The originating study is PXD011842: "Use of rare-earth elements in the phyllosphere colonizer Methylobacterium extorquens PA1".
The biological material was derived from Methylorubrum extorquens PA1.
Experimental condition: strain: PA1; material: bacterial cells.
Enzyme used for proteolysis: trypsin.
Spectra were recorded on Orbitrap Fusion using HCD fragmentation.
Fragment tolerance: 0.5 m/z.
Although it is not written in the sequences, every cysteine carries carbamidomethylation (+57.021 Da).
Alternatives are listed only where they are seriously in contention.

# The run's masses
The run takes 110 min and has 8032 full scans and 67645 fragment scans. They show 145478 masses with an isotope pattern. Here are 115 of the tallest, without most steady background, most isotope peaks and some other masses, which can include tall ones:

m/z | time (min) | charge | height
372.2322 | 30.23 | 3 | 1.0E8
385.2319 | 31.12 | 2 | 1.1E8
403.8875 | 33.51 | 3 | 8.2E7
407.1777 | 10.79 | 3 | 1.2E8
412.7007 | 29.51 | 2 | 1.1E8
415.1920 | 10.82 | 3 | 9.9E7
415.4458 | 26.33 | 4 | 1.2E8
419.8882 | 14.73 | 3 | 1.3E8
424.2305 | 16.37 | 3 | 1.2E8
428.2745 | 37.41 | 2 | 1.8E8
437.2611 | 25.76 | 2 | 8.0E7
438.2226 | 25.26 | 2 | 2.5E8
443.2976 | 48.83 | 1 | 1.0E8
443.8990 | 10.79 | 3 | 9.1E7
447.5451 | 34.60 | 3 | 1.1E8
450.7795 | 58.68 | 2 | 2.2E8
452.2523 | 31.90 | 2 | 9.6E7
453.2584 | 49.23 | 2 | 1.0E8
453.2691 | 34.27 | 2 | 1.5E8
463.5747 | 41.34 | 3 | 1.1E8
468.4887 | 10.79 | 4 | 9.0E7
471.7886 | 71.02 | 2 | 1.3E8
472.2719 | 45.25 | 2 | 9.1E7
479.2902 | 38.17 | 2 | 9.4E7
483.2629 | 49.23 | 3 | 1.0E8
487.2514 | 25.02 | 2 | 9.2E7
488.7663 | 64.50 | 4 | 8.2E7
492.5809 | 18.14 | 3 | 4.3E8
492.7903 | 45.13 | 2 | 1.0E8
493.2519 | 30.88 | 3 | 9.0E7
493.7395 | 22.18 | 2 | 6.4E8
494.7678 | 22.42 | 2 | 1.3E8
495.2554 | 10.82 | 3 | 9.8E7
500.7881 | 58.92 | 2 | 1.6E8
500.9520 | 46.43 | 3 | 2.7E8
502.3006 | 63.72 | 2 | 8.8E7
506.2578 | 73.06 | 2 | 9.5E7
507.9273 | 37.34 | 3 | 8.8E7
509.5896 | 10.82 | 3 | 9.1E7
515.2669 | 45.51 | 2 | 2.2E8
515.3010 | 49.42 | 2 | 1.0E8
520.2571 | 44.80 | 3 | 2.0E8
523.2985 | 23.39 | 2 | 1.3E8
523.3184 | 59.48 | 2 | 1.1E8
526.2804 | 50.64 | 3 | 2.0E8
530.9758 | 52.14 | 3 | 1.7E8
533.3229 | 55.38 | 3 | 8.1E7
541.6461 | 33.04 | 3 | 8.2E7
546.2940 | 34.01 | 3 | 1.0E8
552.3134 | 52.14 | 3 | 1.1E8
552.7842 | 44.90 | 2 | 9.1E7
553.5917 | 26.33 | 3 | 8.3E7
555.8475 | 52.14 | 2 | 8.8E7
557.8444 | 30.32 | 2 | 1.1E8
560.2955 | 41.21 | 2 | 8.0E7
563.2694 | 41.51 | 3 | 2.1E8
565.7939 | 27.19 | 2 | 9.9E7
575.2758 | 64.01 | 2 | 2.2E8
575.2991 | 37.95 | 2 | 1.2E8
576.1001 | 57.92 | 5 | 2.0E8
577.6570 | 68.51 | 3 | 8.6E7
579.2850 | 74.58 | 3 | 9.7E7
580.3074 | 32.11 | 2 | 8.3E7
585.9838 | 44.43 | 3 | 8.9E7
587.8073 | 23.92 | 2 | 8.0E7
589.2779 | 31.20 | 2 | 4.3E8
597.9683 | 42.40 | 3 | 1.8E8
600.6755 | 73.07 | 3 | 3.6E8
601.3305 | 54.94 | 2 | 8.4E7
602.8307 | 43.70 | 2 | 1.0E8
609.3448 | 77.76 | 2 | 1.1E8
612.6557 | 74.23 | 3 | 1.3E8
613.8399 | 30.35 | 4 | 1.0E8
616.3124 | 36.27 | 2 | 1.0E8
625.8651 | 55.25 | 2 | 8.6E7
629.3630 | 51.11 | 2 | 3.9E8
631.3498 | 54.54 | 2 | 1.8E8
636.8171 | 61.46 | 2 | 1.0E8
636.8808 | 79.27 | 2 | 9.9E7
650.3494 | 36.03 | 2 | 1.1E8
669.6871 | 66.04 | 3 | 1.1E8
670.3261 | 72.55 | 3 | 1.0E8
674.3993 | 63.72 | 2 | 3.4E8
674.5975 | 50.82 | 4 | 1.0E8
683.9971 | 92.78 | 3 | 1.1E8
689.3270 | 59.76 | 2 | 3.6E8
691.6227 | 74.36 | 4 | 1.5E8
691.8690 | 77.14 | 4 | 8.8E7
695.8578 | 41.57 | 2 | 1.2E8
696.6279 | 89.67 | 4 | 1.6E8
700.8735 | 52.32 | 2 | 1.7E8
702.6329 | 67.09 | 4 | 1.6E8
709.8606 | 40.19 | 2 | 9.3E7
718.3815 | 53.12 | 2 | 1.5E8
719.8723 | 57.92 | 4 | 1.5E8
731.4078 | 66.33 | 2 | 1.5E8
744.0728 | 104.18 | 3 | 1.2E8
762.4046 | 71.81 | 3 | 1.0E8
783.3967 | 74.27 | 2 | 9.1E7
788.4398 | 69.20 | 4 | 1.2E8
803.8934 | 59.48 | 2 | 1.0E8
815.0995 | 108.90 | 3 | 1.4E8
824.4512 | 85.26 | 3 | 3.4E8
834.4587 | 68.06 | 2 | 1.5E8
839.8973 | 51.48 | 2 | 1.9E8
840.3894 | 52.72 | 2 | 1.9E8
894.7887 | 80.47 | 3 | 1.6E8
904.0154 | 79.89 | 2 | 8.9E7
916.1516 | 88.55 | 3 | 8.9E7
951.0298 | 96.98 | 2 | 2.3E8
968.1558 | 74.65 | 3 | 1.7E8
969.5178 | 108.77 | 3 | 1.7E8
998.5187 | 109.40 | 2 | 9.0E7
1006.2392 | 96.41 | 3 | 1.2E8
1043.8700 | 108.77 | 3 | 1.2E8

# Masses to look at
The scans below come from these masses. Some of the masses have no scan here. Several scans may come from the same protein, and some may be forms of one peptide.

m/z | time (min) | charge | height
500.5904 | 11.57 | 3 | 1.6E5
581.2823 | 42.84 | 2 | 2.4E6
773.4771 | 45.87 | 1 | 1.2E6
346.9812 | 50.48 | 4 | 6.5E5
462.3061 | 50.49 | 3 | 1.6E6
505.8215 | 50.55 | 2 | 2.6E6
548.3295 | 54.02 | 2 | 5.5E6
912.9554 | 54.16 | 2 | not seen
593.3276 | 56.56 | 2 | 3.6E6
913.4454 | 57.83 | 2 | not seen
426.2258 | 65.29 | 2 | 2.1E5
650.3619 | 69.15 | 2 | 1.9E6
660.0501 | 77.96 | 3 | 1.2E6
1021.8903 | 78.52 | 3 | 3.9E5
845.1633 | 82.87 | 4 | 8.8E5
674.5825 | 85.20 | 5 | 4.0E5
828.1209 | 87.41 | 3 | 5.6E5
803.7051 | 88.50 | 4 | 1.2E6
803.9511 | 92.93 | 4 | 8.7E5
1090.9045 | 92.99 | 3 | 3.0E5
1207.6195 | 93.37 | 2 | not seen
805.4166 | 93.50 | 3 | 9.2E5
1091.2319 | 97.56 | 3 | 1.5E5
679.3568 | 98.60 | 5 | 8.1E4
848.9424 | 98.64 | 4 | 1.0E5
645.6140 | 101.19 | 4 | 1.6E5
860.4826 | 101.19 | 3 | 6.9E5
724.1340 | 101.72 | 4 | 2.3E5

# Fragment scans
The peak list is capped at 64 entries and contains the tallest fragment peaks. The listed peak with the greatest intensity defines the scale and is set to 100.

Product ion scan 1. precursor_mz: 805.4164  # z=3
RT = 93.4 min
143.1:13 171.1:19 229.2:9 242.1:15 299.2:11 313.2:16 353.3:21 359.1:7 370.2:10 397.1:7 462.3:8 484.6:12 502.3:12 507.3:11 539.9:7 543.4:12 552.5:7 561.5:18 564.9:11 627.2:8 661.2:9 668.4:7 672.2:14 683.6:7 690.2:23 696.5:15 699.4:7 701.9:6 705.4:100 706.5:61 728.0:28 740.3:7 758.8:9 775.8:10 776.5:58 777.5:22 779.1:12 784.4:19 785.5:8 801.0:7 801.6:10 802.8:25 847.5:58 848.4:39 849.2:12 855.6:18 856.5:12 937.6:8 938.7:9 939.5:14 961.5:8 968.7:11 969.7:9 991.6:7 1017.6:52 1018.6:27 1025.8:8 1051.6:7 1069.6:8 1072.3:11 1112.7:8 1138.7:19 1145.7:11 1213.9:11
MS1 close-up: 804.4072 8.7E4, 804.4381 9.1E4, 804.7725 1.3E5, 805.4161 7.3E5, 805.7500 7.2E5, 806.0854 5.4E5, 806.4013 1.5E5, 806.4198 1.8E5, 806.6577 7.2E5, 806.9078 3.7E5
Proposed peptide: LDGTDPNAALTSLQGLAAPTNAFR
Reliability: high
Annotation: y4 507.3; y6 705.4; y6++ 353.3; y7 776.5; y8 847.5; y10 1017.6; y11 1145.7; b2 229.2; b5 502.3; b8 784.4; b10 968.7; b11 1069.6; b14++ 699.4; b15++ 728.0; b18++ 855.6; b11-H2O 1051.6; y7 isotope 777.5; b8 isotope 785.5; y8 isotope 848.4; y10 isotope 1018.6

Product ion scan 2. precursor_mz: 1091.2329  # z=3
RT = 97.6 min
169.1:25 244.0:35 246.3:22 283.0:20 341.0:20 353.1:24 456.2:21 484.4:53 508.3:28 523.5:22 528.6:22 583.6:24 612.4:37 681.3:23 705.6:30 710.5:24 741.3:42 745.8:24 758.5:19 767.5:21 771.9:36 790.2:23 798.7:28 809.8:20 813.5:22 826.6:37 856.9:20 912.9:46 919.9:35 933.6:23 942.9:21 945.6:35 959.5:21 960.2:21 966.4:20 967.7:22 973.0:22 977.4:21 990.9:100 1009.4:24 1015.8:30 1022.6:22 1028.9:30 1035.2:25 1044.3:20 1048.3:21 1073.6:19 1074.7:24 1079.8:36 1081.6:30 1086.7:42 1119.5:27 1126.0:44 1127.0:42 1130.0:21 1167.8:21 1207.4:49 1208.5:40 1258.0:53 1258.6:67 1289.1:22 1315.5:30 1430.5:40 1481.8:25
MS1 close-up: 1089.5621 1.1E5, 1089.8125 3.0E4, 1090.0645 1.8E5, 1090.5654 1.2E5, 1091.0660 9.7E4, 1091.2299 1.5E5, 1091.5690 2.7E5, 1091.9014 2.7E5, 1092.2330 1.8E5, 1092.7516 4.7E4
Proposed peptide: TAQDGNGLTYAQAGVDIDAGN[Deamidated]ALVETIKPLVR
Reliability: low
Other candidates: TAQDGN[Deamidated]GLTYAQAGVDIDAGNALVETIKPLVR, very low
Annotation, assuming the first: y4 484.4; y5 612.4; y7 826.6; y10 1167.8; y14 1481.8; y17++ 912.9; y19++ 990.9; y22++ 1126.0; y24++ 1258.6; b20++ 960.2; b3-H2O 283.0; b5-NH3 456.2

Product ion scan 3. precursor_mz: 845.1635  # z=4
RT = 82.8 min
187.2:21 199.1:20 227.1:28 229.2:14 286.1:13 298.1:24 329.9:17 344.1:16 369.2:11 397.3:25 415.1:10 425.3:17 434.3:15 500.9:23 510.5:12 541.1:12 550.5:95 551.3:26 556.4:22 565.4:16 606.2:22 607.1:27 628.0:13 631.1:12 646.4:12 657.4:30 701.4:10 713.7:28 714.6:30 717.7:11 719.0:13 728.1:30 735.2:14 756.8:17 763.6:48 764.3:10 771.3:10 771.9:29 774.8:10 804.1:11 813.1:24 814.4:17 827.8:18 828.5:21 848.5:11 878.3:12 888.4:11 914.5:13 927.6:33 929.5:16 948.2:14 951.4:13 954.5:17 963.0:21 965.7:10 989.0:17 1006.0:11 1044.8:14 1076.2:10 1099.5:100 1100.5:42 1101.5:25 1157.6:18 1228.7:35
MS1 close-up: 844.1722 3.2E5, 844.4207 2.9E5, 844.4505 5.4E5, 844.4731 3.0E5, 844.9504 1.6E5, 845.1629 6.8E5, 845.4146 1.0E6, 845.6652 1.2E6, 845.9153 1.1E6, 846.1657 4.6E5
Proposed peptide: VEDALSAARDEAPEAVVLDITLPDGSGHDVCR
Reliability: fairly high
Annotation: y3 434.3; y10 1099.5; y10++ 550.5; y12++ 657.4; y18++ 963.0; b2 229.2; b3 344.1; b4 415.1; b11 1157.6; b12 1228.7; b14++ 728.1; b15++ 763.6; b16++ 813.1; b16-H2O++ 804.1; y10 isotope 1100.5

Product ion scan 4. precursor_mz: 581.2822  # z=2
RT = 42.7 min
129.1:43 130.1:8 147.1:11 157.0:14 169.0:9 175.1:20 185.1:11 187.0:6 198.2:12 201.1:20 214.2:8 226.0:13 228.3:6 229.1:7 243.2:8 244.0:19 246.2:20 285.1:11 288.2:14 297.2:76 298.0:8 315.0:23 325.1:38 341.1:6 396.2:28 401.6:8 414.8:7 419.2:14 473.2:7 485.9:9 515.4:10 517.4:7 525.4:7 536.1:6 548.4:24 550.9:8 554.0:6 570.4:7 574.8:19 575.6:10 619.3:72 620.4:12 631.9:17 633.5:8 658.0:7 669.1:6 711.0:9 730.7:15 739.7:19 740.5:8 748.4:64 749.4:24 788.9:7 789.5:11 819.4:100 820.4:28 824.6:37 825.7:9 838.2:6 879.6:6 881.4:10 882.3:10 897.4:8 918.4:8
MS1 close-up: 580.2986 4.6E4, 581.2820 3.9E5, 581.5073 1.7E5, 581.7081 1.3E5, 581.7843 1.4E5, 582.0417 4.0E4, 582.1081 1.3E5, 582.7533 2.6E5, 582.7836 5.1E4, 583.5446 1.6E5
Proposed peptide: EGGVAEAEMLR
Reliability: high
Annotation: y1 175.1; y2 288.2; y3 419.2; y4 548.4; y5 619.3; y6 748.4; y7 819.4; y8 918.4; b2 187.0; b3 244.0; b2-H2O 169.0; b3-H2O 226.0; b4-H2O 325.1; b5-H2O 396.2; b6-H2O 525.4; y5 isotope 620.4; y6 isotope 749.4; y7 isotope 820.4

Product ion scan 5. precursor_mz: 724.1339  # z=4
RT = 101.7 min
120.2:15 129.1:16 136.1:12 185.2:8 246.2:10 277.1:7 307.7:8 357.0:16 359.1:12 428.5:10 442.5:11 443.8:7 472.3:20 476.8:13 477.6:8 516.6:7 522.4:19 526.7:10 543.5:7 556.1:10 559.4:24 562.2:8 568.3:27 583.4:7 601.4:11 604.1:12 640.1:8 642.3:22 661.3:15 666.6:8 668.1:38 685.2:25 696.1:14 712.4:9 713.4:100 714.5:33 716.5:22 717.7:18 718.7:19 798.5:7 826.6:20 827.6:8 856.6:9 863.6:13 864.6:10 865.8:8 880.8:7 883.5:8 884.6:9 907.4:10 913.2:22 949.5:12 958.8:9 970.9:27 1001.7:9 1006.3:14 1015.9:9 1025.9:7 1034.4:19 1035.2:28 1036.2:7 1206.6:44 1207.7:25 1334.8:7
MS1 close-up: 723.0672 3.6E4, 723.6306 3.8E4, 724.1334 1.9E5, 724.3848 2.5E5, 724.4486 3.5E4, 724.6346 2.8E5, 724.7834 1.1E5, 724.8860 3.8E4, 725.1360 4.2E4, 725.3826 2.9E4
Proposed peptide: DRAEGLALGADDYIVKPFVFDELLAR
Reliability: high
Annotation: y2 246.2; y5 601.4; y6 716.5; y7 863.6; y10 1206.6; y10++ 604.1; y11 1334.8; y11++ 668.1; y12++ 717.7; y13+++ 516.6; y15++ 913.2; y16++ 970.9; y17++ 1006.3; y18++ 1034.4; b6 642.3; b7 713.4; b8 826.6; b9 883.5; b9++ 442.5; b25+++ 907.4; y5-H2O 583.4; a8 798.5; b4 or y4 472.3; imm(F) 120.2; imm(Y) 136.1; b7 isotope 714.5; b8 isotope 827.6; y10 isotope 1207.7

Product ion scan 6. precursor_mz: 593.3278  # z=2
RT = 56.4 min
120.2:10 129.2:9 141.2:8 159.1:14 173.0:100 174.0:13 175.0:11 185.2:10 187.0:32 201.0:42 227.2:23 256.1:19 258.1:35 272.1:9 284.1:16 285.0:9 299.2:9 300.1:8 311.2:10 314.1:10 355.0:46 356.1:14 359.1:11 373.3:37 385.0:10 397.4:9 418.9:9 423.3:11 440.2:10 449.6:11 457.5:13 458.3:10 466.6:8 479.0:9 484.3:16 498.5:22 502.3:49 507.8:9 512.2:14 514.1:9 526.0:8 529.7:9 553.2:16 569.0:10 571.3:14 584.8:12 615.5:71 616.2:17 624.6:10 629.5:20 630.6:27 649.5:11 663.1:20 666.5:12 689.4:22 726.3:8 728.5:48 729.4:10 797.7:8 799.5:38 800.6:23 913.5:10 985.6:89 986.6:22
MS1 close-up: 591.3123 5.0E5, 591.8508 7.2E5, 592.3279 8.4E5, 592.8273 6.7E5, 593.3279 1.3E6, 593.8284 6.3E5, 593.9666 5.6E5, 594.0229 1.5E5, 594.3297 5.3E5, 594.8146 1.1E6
Proposed peptide: SLGEALLEPTR
Reliability: high
Annotation: y3 373.3; y4 502.3; y5 615.5; y6 728.5; y7 799.5; y9 985.6; b2 201.0; b3 258.1; b6 571.3; b5-H2O 440.2; b6-H2O 553.2; b7-H2O 666.5; a2 173.0; y4-H2O or y9-H2O++ 484.3; y6 isotope 729.4; y7 isotope 800.6; y9 isotope 986.6

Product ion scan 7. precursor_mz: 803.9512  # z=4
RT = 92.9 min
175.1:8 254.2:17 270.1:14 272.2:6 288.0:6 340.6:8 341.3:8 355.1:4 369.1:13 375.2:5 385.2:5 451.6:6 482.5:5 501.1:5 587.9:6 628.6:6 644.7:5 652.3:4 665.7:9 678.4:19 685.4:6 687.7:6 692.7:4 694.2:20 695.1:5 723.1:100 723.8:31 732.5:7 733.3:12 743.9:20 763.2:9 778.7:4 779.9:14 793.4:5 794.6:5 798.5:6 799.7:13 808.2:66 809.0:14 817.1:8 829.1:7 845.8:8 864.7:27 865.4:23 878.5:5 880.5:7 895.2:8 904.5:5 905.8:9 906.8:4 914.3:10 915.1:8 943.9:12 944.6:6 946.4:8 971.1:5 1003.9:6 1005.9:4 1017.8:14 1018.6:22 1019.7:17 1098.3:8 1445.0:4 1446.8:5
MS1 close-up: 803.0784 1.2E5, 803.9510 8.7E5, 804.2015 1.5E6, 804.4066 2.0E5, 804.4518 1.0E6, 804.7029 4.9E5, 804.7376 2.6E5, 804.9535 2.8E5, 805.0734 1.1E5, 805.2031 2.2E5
Proposed peptide: GTLLPRPGILPGDVVLGLPSSGVHSN[Deamidated]GFSLVR
Reliability: high
Annotation: y1 175.1; y6 678.4; y7 793.4; y8 880.5; y9 1017.8; y14 1445.0; y14++ 723.1; y15++ 779.9; y16++ 808.2; y17++ 864.7; y18++ 914.3; y22++ 1098.3; y28+++ 943.9; b3 272.2; b4 385.2; b5 482.5; b10 1018.6; b13++ 644.7; b14++ 694.2; b15++ 743.9; b3-H2O 254.2; b10 isotope 1019.7

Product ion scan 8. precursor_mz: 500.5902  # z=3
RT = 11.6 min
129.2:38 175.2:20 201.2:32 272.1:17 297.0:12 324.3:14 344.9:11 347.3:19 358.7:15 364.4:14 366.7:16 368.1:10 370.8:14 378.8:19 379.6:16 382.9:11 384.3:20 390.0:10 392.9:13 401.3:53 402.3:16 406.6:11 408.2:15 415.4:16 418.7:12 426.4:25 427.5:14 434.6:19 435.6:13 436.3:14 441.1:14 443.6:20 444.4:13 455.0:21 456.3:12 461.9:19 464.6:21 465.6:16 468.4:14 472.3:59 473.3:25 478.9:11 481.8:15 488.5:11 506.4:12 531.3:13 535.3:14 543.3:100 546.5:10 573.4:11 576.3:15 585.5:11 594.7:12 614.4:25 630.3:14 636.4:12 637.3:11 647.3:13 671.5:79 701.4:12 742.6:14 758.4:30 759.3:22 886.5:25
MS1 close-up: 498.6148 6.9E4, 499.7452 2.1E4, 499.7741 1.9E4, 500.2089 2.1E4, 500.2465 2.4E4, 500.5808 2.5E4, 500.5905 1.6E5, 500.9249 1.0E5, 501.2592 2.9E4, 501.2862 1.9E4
Proposed peptide: TSRVEGQAGAAAPER
Reliability: high
Annotation: y1 175.2; y3 401.3; y3++ 201.2; y4 472.3; y5 543.3; y6 614.4; y7 671.5; b6 630.3; b7 758.4; b8++ 415.4; b9 886.5; y3 isotope 402.3; y4 isotope 473.3

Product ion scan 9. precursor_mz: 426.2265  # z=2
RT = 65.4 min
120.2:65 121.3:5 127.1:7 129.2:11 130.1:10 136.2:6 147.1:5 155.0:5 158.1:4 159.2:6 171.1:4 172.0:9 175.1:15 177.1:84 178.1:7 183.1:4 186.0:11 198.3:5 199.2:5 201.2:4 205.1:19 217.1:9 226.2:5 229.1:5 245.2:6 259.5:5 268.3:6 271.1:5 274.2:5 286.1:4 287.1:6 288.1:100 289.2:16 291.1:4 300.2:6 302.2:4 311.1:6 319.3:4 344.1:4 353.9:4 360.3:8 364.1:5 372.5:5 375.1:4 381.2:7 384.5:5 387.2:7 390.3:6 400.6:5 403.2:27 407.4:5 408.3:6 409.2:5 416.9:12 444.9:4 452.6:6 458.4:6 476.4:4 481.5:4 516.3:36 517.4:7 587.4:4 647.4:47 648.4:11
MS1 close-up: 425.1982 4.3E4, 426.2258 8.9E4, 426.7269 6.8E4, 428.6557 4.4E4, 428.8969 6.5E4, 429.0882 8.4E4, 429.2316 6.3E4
Proposed peptide: GFMLDLR
Reliability: high
Annotation: y1 175.1; y2 288.1; y3 403.2; y4 516.3; y5 647.4; b2 205.1; y1-NH3 158.1; a2 177.1; imm(F) 120.2; y4 isotope 517.4; y5 isotope 648.4

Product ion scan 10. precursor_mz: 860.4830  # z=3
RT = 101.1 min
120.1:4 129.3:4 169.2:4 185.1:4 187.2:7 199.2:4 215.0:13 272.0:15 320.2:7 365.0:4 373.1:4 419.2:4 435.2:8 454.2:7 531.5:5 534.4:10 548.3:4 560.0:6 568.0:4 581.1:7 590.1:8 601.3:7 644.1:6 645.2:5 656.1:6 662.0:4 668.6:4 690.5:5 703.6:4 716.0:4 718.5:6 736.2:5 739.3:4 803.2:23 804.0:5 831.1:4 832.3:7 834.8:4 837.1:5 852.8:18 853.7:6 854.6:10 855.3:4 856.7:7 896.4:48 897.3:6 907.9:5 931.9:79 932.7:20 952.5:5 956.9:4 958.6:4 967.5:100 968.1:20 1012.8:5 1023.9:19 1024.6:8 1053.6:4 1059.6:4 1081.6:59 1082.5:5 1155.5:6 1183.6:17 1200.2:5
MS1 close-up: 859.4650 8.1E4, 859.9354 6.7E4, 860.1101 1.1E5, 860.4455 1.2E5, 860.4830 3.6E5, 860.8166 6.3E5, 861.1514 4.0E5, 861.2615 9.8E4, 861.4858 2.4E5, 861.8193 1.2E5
Proposed peptide: VDGFDLAASVAQARPNLPILIVSGR
Reliability: high
Annotation: y9 967.5; y13++ 703.6; y15++ 803.2; y16++ 852.8; y17++ 896.4; y18++ 931.9; y20++ 1023.9; y23++ 1183.6; b2 215.0; b3 272.0; b4 419.2; b5 534.4; y10 or b21++ 1081.6; imm(F) 120.1

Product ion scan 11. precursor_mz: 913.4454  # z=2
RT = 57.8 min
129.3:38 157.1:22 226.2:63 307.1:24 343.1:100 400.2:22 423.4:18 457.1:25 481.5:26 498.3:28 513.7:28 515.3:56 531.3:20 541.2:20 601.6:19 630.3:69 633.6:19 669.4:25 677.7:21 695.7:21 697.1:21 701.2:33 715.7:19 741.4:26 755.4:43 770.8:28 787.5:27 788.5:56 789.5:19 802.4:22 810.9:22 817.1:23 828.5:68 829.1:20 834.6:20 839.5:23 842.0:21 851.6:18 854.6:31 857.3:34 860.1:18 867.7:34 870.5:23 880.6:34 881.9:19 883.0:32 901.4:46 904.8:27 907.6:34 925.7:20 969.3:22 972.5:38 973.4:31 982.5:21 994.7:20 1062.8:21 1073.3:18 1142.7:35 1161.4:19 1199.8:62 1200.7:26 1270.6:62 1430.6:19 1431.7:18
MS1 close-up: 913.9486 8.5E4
Proposed peptide: LGPQCAGGLALSAN[Deamidated]GDPAR
Reliability: high
Annotation: y3 343.1; y5 515.3; y6 630.3; y7 701.2; y8 788.5; y9 901.4; y10 972.5; y12 1142.7; y13 1199.8; y14 1270.6; y15 1430.6; y17++ 828.5; y18++ 857.3; b8 741.4; b9 854.6; b10 925.7; y1-H2O 157.1; y5-NH3 498.3; prec-H2O++ 904.8; y8 isotope 789.5; y13 isotope 1200.7; y15 isotope 1431.7

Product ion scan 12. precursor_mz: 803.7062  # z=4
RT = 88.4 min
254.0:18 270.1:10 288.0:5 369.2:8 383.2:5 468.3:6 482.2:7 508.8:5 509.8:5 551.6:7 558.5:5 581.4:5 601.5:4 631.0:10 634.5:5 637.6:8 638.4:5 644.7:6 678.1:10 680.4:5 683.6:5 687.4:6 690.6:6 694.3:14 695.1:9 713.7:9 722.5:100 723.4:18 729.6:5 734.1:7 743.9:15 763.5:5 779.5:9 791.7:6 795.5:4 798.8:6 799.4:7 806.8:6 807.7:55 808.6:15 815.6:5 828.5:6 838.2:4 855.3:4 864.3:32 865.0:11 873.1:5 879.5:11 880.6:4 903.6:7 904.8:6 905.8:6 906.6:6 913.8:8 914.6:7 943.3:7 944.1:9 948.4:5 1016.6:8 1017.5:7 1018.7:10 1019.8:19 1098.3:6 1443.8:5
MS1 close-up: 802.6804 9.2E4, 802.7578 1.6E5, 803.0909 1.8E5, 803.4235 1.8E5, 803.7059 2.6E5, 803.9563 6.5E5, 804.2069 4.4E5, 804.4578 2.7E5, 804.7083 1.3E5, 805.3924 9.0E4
Compared with scan 7, this peptide measures about 0.98 Da lighter. The peaks in common include that scan's b5, b10, b15++, y6 and y17++.
Proposed peptide: GTLLPRPGILPGDVVLGLPSSGVHSNGFSLVR
Reliability: high
Annotation: y6 678.1; y8 879.5; y9 1016.6; y9++ 508.8; y14 1443.8; y14++ 722.5; y17++ 864.3; b5 482.2; b10 1018.7; b15++ 743.9; b17++ 828.5; y3-H2O 369.2; b3-H2O 254.0; y8 isotope 880.6

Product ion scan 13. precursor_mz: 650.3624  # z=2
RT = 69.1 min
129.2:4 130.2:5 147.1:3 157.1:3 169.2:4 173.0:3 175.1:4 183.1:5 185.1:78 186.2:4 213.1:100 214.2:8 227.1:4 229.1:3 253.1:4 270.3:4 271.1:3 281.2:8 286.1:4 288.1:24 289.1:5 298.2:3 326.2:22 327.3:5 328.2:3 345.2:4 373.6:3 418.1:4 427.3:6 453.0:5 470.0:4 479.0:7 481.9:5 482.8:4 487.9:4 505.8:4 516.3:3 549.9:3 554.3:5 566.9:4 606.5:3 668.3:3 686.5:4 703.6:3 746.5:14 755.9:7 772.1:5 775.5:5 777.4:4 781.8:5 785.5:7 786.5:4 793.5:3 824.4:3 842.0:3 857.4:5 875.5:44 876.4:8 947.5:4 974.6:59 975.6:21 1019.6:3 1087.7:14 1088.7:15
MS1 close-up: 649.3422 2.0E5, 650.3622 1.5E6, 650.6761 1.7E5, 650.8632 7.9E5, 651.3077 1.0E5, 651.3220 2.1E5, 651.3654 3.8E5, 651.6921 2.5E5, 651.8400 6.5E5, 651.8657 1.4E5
Proposed peptide: VLIVEDDIDIR
Reliability: high
Annotation: y1 175.1; y2 288.1; y4 516.3; y6 746.5; y7 875.5; y8 974.6; y9 1087.7; b2 213.1; b3 326.2; b5 554.3; y1-H2O 157.1; y7-H2O 857.4; a2 185.1; a3 298.2; y7 isotope 876.4; y8 isotope 975.6

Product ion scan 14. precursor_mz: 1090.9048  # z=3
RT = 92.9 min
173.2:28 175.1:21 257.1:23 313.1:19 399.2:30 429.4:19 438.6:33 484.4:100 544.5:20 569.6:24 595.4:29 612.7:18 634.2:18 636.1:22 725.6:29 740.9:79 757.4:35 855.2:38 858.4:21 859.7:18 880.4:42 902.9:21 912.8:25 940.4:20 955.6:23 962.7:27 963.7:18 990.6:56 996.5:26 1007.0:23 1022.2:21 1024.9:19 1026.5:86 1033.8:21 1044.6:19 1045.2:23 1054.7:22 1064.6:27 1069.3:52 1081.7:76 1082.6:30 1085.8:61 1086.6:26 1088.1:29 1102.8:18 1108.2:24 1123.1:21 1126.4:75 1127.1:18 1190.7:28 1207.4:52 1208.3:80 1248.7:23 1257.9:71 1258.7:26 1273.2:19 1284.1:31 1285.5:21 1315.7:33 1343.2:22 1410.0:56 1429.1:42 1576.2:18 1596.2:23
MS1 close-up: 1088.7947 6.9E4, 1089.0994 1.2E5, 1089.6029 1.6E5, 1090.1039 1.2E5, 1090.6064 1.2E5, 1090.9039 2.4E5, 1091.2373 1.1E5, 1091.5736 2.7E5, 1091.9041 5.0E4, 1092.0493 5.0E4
Proposed peptide: TAQDGNGLTYAQAGVDIDAGNALVETIKPLVR
Reliability: high
Annotation: y1 175.1; y4 484.4; y5 612.7; y6 725.6; y8 955.6; y9 1054.7; y13 1410.0; y16++ 855.2; y17++ 912.8; y19++ 990.6; y20++ 1026.5; y23++ 1207.4; y24++ 1257.9; y26++ 1343.2; y30+++ 1033.8; b2 173.2; b8 757.4; b9 858.4; y2-NH3 257.1; y5-NH3 595.4; b4-NH3 399.2; a11 1064.6

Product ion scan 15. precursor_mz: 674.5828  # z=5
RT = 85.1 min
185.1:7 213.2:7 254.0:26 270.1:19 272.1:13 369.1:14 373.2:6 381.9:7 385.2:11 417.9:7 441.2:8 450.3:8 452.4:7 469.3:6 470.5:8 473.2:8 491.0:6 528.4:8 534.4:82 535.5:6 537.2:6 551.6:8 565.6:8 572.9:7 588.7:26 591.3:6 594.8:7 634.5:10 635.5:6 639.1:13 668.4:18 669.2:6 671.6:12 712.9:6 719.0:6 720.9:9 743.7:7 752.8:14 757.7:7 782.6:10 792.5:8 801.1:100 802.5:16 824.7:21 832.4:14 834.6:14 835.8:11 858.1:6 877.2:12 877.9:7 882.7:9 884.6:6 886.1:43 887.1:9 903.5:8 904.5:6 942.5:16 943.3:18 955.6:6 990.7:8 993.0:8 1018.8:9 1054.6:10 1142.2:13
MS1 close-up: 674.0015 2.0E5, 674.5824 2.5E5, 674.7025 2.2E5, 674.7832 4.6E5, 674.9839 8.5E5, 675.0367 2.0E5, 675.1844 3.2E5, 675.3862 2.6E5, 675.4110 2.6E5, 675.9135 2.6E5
Against scan 7, this peptide measures about 156.10 Da heavier. The peaks in common include that scan's b3, b4 and b10. Shifted by that mass, divided by the ion's charge: that scan's y6 to 834.6 (y7 here), y14++ to 801.1 (y15++ here), y16++ to 886.1 (y17++ here), y17++ to 942.5 (y18++ here).
Proposed peptide: GTLLPRPGILPGDVVLGLPSSGVHSN[Deamidated]GFSLVRR
Reliability: medium
Annotation: y7 834.6; y7++ 417.9; y15++ 801.1; y17++ 886.1; y18++ 942.5; b3 272.1; b4 385.2; b8 792.5; b10 1018.8; b3-H2O 254.0

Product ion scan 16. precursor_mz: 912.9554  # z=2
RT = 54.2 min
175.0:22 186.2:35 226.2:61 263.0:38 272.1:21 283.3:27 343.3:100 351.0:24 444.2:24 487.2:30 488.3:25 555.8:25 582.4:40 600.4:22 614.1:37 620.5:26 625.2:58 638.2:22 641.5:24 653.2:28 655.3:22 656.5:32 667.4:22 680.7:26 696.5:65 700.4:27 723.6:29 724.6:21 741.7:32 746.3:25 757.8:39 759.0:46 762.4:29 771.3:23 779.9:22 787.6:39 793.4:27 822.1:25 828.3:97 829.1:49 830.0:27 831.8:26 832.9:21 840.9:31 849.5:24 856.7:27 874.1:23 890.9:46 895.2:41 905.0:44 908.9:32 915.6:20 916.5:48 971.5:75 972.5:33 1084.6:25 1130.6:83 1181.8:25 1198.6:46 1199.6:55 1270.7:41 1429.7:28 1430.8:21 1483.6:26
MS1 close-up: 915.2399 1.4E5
Proposed peptide: LGPQCAGGLALSANGDPAR
Reliability: high
Annotation: y1 175.0; y3 343.3; y7 700.4; y8 787.6; y10 971.5; y11 1084.6; y13 1198.6; y15 1429.7; y17++ 828.3; y18++ 856.7; b7-NH3 667.4; b8-H2O 723.6; y10 isotope 972.5; y15 isotope 1430.8

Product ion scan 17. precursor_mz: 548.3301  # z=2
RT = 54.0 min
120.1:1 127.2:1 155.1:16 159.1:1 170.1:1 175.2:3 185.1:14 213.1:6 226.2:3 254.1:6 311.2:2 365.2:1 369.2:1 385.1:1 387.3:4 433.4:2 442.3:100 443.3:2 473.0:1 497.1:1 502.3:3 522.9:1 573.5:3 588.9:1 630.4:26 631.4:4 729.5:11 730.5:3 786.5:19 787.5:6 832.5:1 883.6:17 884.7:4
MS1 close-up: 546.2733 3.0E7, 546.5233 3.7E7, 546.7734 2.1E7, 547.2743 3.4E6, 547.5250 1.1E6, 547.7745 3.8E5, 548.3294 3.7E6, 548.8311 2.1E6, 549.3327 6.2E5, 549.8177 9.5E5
Proposed peptide: LVPGVGADIVR
Reliability: high
Annotation: y1 175.2; y3 387.3; y4 502.3; y5 573.5; y6 630.4; y7 729.5; y8 786.5; y9 883.6; y9++ 442.3; b2 213.1; y9-H2O++ 433.4; a2 185.1; y6 isotope 631.4; y7 isotope 730.5; y8 isotope 787.5; y9 isotope 884.7

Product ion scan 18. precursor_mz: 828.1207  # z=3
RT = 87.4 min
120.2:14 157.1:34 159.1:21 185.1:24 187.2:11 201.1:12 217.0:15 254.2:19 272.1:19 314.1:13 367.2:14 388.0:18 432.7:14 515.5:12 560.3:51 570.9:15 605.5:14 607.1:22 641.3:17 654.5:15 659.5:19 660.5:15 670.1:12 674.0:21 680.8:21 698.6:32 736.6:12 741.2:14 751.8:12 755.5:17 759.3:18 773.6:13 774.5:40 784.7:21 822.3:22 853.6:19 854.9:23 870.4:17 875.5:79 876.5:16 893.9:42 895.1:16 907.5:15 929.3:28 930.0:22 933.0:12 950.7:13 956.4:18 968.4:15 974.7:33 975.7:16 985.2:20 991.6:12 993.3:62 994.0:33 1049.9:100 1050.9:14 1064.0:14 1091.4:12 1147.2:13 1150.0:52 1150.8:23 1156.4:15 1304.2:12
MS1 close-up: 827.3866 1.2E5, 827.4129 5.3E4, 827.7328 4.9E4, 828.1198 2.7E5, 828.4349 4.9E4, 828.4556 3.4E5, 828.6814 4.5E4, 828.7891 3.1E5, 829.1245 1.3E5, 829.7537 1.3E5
Proposed peptide: ALSILQARPDICGLVTDVQLSGR
Reliability: high
Annotation: y5 560.3; y6 659.5; y7 774.5; y8 875.5; y9 974.7; y16++ 893.9; y17++ 929.3; y18++ 993.3; y19++ 1049.9; y21++ 1150.0; b2 185.1; b8 853.6; b9 950.7; b12++ 670.1; b13++ 698.6; b16++ 854.9; b3-H2O 254.2; b4-H2O 367.2; a2 or y1-H2O 157.1; prec-H2O+++ 822.3; y8 isotope 876.5; y9 isotope 975.7

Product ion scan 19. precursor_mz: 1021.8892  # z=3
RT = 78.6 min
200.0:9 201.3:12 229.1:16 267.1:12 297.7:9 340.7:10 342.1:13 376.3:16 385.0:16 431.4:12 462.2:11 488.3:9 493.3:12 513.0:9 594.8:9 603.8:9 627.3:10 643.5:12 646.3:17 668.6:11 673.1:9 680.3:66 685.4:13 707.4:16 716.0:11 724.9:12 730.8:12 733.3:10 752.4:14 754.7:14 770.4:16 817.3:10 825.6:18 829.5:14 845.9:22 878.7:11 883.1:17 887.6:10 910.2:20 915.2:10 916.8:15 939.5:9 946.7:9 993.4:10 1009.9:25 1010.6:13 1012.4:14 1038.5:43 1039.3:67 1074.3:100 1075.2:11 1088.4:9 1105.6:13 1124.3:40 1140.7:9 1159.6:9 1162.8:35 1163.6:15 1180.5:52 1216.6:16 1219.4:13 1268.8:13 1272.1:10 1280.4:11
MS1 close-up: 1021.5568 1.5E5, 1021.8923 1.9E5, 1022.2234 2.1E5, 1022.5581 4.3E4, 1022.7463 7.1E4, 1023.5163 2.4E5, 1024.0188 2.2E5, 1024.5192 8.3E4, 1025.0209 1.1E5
Proposed peptide: VEIYQALVAGGAVTVTEAKPENAAPPPITR with an M+1 precursor
Reliability: medium
Other candidates: VEIYQALVAGGAVTVTEAKPEN[Deamidated]AAPPPITR, very low
Annotation, assuming the first: y6 680.3; y7++ 376.3; y11 1162.8; y16++ 845.9; y21++ 1038.5; y22++ 1074.3; y24++ 1180.5; b2 229.1; b3 342.1; a2 201.3

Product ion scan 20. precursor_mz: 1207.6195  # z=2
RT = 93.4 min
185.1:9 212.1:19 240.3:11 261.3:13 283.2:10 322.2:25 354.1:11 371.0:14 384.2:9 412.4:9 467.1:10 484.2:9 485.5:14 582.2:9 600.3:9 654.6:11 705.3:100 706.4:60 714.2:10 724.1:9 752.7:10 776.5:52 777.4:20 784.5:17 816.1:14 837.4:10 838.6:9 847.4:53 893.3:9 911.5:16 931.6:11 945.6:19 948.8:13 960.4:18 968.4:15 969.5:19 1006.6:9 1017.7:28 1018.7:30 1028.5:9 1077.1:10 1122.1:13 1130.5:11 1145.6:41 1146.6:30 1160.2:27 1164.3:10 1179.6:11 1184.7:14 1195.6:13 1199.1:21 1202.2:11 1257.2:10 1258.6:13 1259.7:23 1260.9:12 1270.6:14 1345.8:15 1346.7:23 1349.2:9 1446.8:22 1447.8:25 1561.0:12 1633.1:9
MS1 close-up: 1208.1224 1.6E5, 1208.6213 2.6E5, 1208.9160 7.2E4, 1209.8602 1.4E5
The same neutral mass as scan 1, at another charge and at about the same time. Shared peaks include scan 1's b8, b10, y6, y7, y8, y10 and y11.
Proposed peptide: LDGTDPNAALTSLQGLAAPTNAFR
Reliability: fairly high
Annotation: y2 322.2; y6 705.3; y7 776.5; y8 847.4; y9 960.4; y10 1017.7; y11 1145.6; y12 1258.6; y13 1345.8; y14 1446.8; y14++ 724.1; y16++ 816.1; b8 784.5; b10 968.4; b5-H2O 484.2; b9-H2O 837.4; y6 isotope 706.4; y7 isotope 777.4; y11 isotope 1146.6; y14 isotope 1447.8

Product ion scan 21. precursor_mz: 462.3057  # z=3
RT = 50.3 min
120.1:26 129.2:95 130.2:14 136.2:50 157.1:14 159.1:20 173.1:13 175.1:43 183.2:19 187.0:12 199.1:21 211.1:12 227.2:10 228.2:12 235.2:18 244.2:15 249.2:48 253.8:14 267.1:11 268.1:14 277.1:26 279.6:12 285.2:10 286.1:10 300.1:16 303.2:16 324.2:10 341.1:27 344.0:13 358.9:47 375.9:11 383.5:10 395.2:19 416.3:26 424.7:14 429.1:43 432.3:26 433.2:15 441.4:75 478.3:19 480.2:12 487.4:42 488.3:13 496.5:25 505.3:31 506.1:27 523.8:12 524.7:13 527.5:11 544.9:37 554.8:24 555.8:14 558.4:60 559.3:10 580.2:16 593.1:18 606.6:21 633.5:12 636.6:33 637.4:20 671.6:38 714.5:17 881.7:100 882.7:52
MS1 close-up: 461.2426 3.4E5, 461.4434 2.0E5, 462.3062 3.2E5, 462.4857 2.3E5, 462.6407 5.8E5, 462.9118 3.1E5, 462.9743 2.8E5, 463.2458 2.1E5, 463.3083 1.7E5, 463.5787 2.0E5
Proposed peptide: IYVKPLLAALKR
Reliability: high
Annotation: y1 175.1; y2 303.2; y3 416.3; y4 487.4; y5 558.4; y6 671.6; y8 881.7; y8++ 441.4; y9++ 505.3; y10++ 554.8; y11++ 636.6; b6 714.5; y1-H2O 157.1; y2-H2O 285.2; a2 249.2; imm(Y) 136.2; y4 isotope 488.3; y5 isotope 559.3; y8 isotope 882.7

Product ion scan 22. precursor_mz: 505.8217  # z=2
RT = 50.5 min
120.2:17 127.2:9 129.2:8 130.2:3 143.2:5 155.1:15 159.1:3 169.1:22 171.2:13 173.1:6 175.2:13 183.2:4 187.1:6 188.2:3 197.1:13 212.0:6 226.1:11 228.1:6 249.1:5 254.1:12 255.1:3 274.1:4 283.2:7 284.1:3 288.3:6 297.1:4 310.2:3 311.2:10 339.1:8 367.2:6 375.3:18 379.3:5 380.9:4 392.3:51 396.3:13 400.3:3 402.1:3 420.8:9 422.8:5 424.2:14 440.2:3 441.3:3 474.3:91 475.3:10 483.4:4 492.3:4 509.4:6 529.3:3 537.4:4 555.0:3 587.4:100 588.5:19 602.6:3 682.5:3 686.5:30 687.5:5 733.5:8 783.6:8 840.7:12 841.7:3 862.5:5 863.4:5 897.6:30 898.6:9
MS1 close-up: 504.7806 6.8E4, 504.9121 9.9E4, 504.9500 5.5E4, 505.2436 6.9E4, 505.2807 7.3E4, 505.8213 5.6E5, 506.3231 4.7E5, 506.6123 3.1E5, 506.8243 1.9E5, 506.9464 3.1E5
Proposed peptide: LGGPVIVTVR
Reliability: high
Annotation: y1 175.2; y2 274.1; y3 375.3; y4 474.3; y5 587.4; y6 686.5; y7 783.6; y7++ 392.3; y8 840.7; y8++ 420.8; y9 897.6; b2 171.2; b3 228.1; b5 424.2; b6 537.4; a2 143.2; a5 396.3; a6 509.4; y4 isotope 475.3; y5 isotope 588.5; y6 isotope 687.5; y8 isotope 841.7; y9 isotope 898.6

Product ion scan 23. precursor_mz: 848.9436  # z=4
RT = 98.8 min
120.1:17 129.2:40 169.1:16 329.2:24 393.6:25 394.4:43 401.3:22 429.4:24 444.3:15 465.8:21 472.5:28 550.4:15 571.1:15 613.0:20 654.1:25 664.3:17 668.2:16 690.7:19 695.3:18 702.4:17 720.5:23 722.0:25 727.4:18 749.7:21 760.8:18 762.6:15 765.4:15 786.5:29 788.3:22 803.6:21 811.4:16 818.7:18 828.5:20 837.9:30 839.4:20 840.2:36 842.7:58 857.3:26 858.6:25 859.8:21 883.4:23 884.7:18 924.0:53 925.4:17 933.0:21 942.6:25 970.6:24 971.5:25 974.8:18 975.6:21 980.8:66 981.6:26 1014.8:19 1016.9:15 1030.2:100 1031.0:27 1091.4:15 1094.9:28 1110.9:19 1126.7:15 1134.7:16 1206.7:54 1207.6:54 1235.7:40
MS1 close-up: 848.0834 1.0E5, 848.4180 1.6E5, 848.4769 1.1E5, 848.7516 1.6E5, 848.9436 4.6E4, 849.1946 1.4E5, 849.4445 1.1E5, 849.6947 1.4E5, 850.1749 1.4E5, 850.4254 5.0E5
Against scan 5, the neutral mass is about 499.24 Da heavier. Recurring here: that scan's y10, y11++ and y16++.
Proposed peptide: DEVRDRAEGLALGADDYIVKPFVFDELLAR
Reliability: fairly high
Annotation: y4 472.5; y10 1206.7; y11++ 668.2; y16++ 970.6; y19++ 1091.4; y20++ 1126.7; b8 971.5; b14++ 727.4; b16++ 842.7; b17++ 924.0; b18++ 980.8; b19++ 1030.2; b22+++ 811.4; b26+++ 974.8; imm(F) 120.1

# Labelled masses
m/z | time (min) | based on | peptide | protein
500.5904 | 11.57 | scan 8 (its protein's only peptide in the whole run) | TSRVEGQAGAAAPER | MFS transporter (A0A1S1NZA9) (rests on one peptide)
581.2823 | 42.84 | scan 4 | EGGVAEAEMLR | purM
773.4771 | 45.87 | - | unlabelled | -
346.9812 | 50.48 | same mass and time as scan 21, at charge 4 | IYVKPLLAALKR | purM
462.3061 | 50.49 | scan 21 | IYVKPLLAALKR | purM
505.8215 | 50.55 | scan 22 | LGGPVIVTVR | mxbM
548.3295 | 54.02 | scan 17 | LVPGVGADIVR | purM
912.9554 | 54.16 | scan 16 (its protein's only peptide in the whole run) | LGPQCAGGLALSANGDPAR | mobA (rests on one peptide)
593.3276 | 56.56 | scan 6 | SLGEALLEPTR | purM
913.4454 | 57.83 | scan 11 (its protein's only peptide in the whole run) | LGPQCAGGLALSAN[Deamidated]GDPAR | mobA (rests on one peptide)
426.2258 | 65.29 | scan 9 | GFMLDLR | mxbM
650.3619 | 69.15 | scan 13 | VLIVEDDIDIR | mxbM
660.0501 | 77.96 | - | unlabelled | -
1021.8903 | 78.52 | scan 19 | VEIYQALVAGGAVTVTEAKPENAAPPPITR with an M+1 precursor (uncertain) | Tetratricopeptide repeat protein (A0AAX3WFA1)
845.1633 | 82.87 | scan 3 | VEDALSAARDEAPEAVVLDITLPDGSGHDVCR | mxbM
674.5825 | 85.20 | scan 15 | GTLLPRPGILPGDVVLGLPSSGVHSN[Deamidated]GFSLVRR (uncertain) | purM, if the peptide is right
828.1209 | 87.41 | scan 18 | ALSILQARPDICGLVTDVQLSGR | Response regulator (A0A1S1P836)
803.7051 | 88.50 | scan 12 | GTLLPRPGILPGDVVLGLPSSGVHSNGFSLVR | purM
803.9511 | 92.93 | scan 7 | GTLLPRPGILPGDVVLGLPSSGVHSN[Deamidated]GFSLVR | purM
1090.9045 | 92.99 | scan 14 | TAQDGNGLTYAQAGVDIDAGNALVETIKPLVR | purM
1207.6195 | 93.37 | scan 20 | LDGTDPNAALTSLQGLAAPTNAFR | Tetratricopeptide repeat protein (A0AAX3WFA1)
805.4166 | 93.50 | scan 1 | LDGTDPNAALTSLQGLAAPTNAFR | Tetratricopeptide repeat protein (A0AAX3WFA1)
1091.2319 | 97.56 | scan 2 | TAQDGNGLTYAQAGVDIDAGN[Deamidated]ALVETIKPLVR (site uncertain) | purM
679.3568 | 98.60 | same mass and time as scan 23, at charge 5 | DEVRDRAEGLALGADDYIVKPFVFDELLAR | mxbM
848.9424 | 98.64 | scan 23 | DEVRDRAEGLALGADDYIVKPFVFDELLAR | mxbM
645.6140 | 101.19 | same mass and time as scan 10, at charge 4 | VDGFDLAASVAQARPNLPILIVSGR | Response regulator (A0A1S1P836)
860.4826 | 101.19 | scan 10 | VDGFDLAASVAQARPNLPILIVSGR | Response regulator (A0A1S1P836)
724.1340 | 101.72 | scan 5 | DRAEGLALGADDYIVKPFVFDELLAR | mxbM

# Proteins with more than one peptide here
- Scans 1, 19 and 20: 2 peptides of Tetratricopeptide repeat protein (KEC54_22720, A0AAX3WFA1, Methylorubrum extorquens). These scans cover residues 143-166 and 207-236 of its 236 residues.
- Scans 2, 4, 6, 7, 12, 14, 17 and 21: 6 peptides of Phosphoribosylformylglycinamidine cyclo-ligase (purM, A0AAX3WL74, Methylorubrum extorquens). These scans cover residues 2-33, 117-127, 170-201, 222-244 and 292-302 of its 355 residues. Scan 15 may belong here too.
- Scans 3, 5, 9, 13, 22 and 23: 6 peptides of Response regulator (mxbM, Q49121, Methylorubrum extorquens). These scans cover residues 5-15, 35-66, 84-113, 211-220 and 223-229 of its 235 residues.
- Scans 10 and 18: 2 peptides of Response regulator (BK022_14605, A0A1S1P836, Methylorubrum extorquens). These scans cover residues 50-97 of its 132 residues.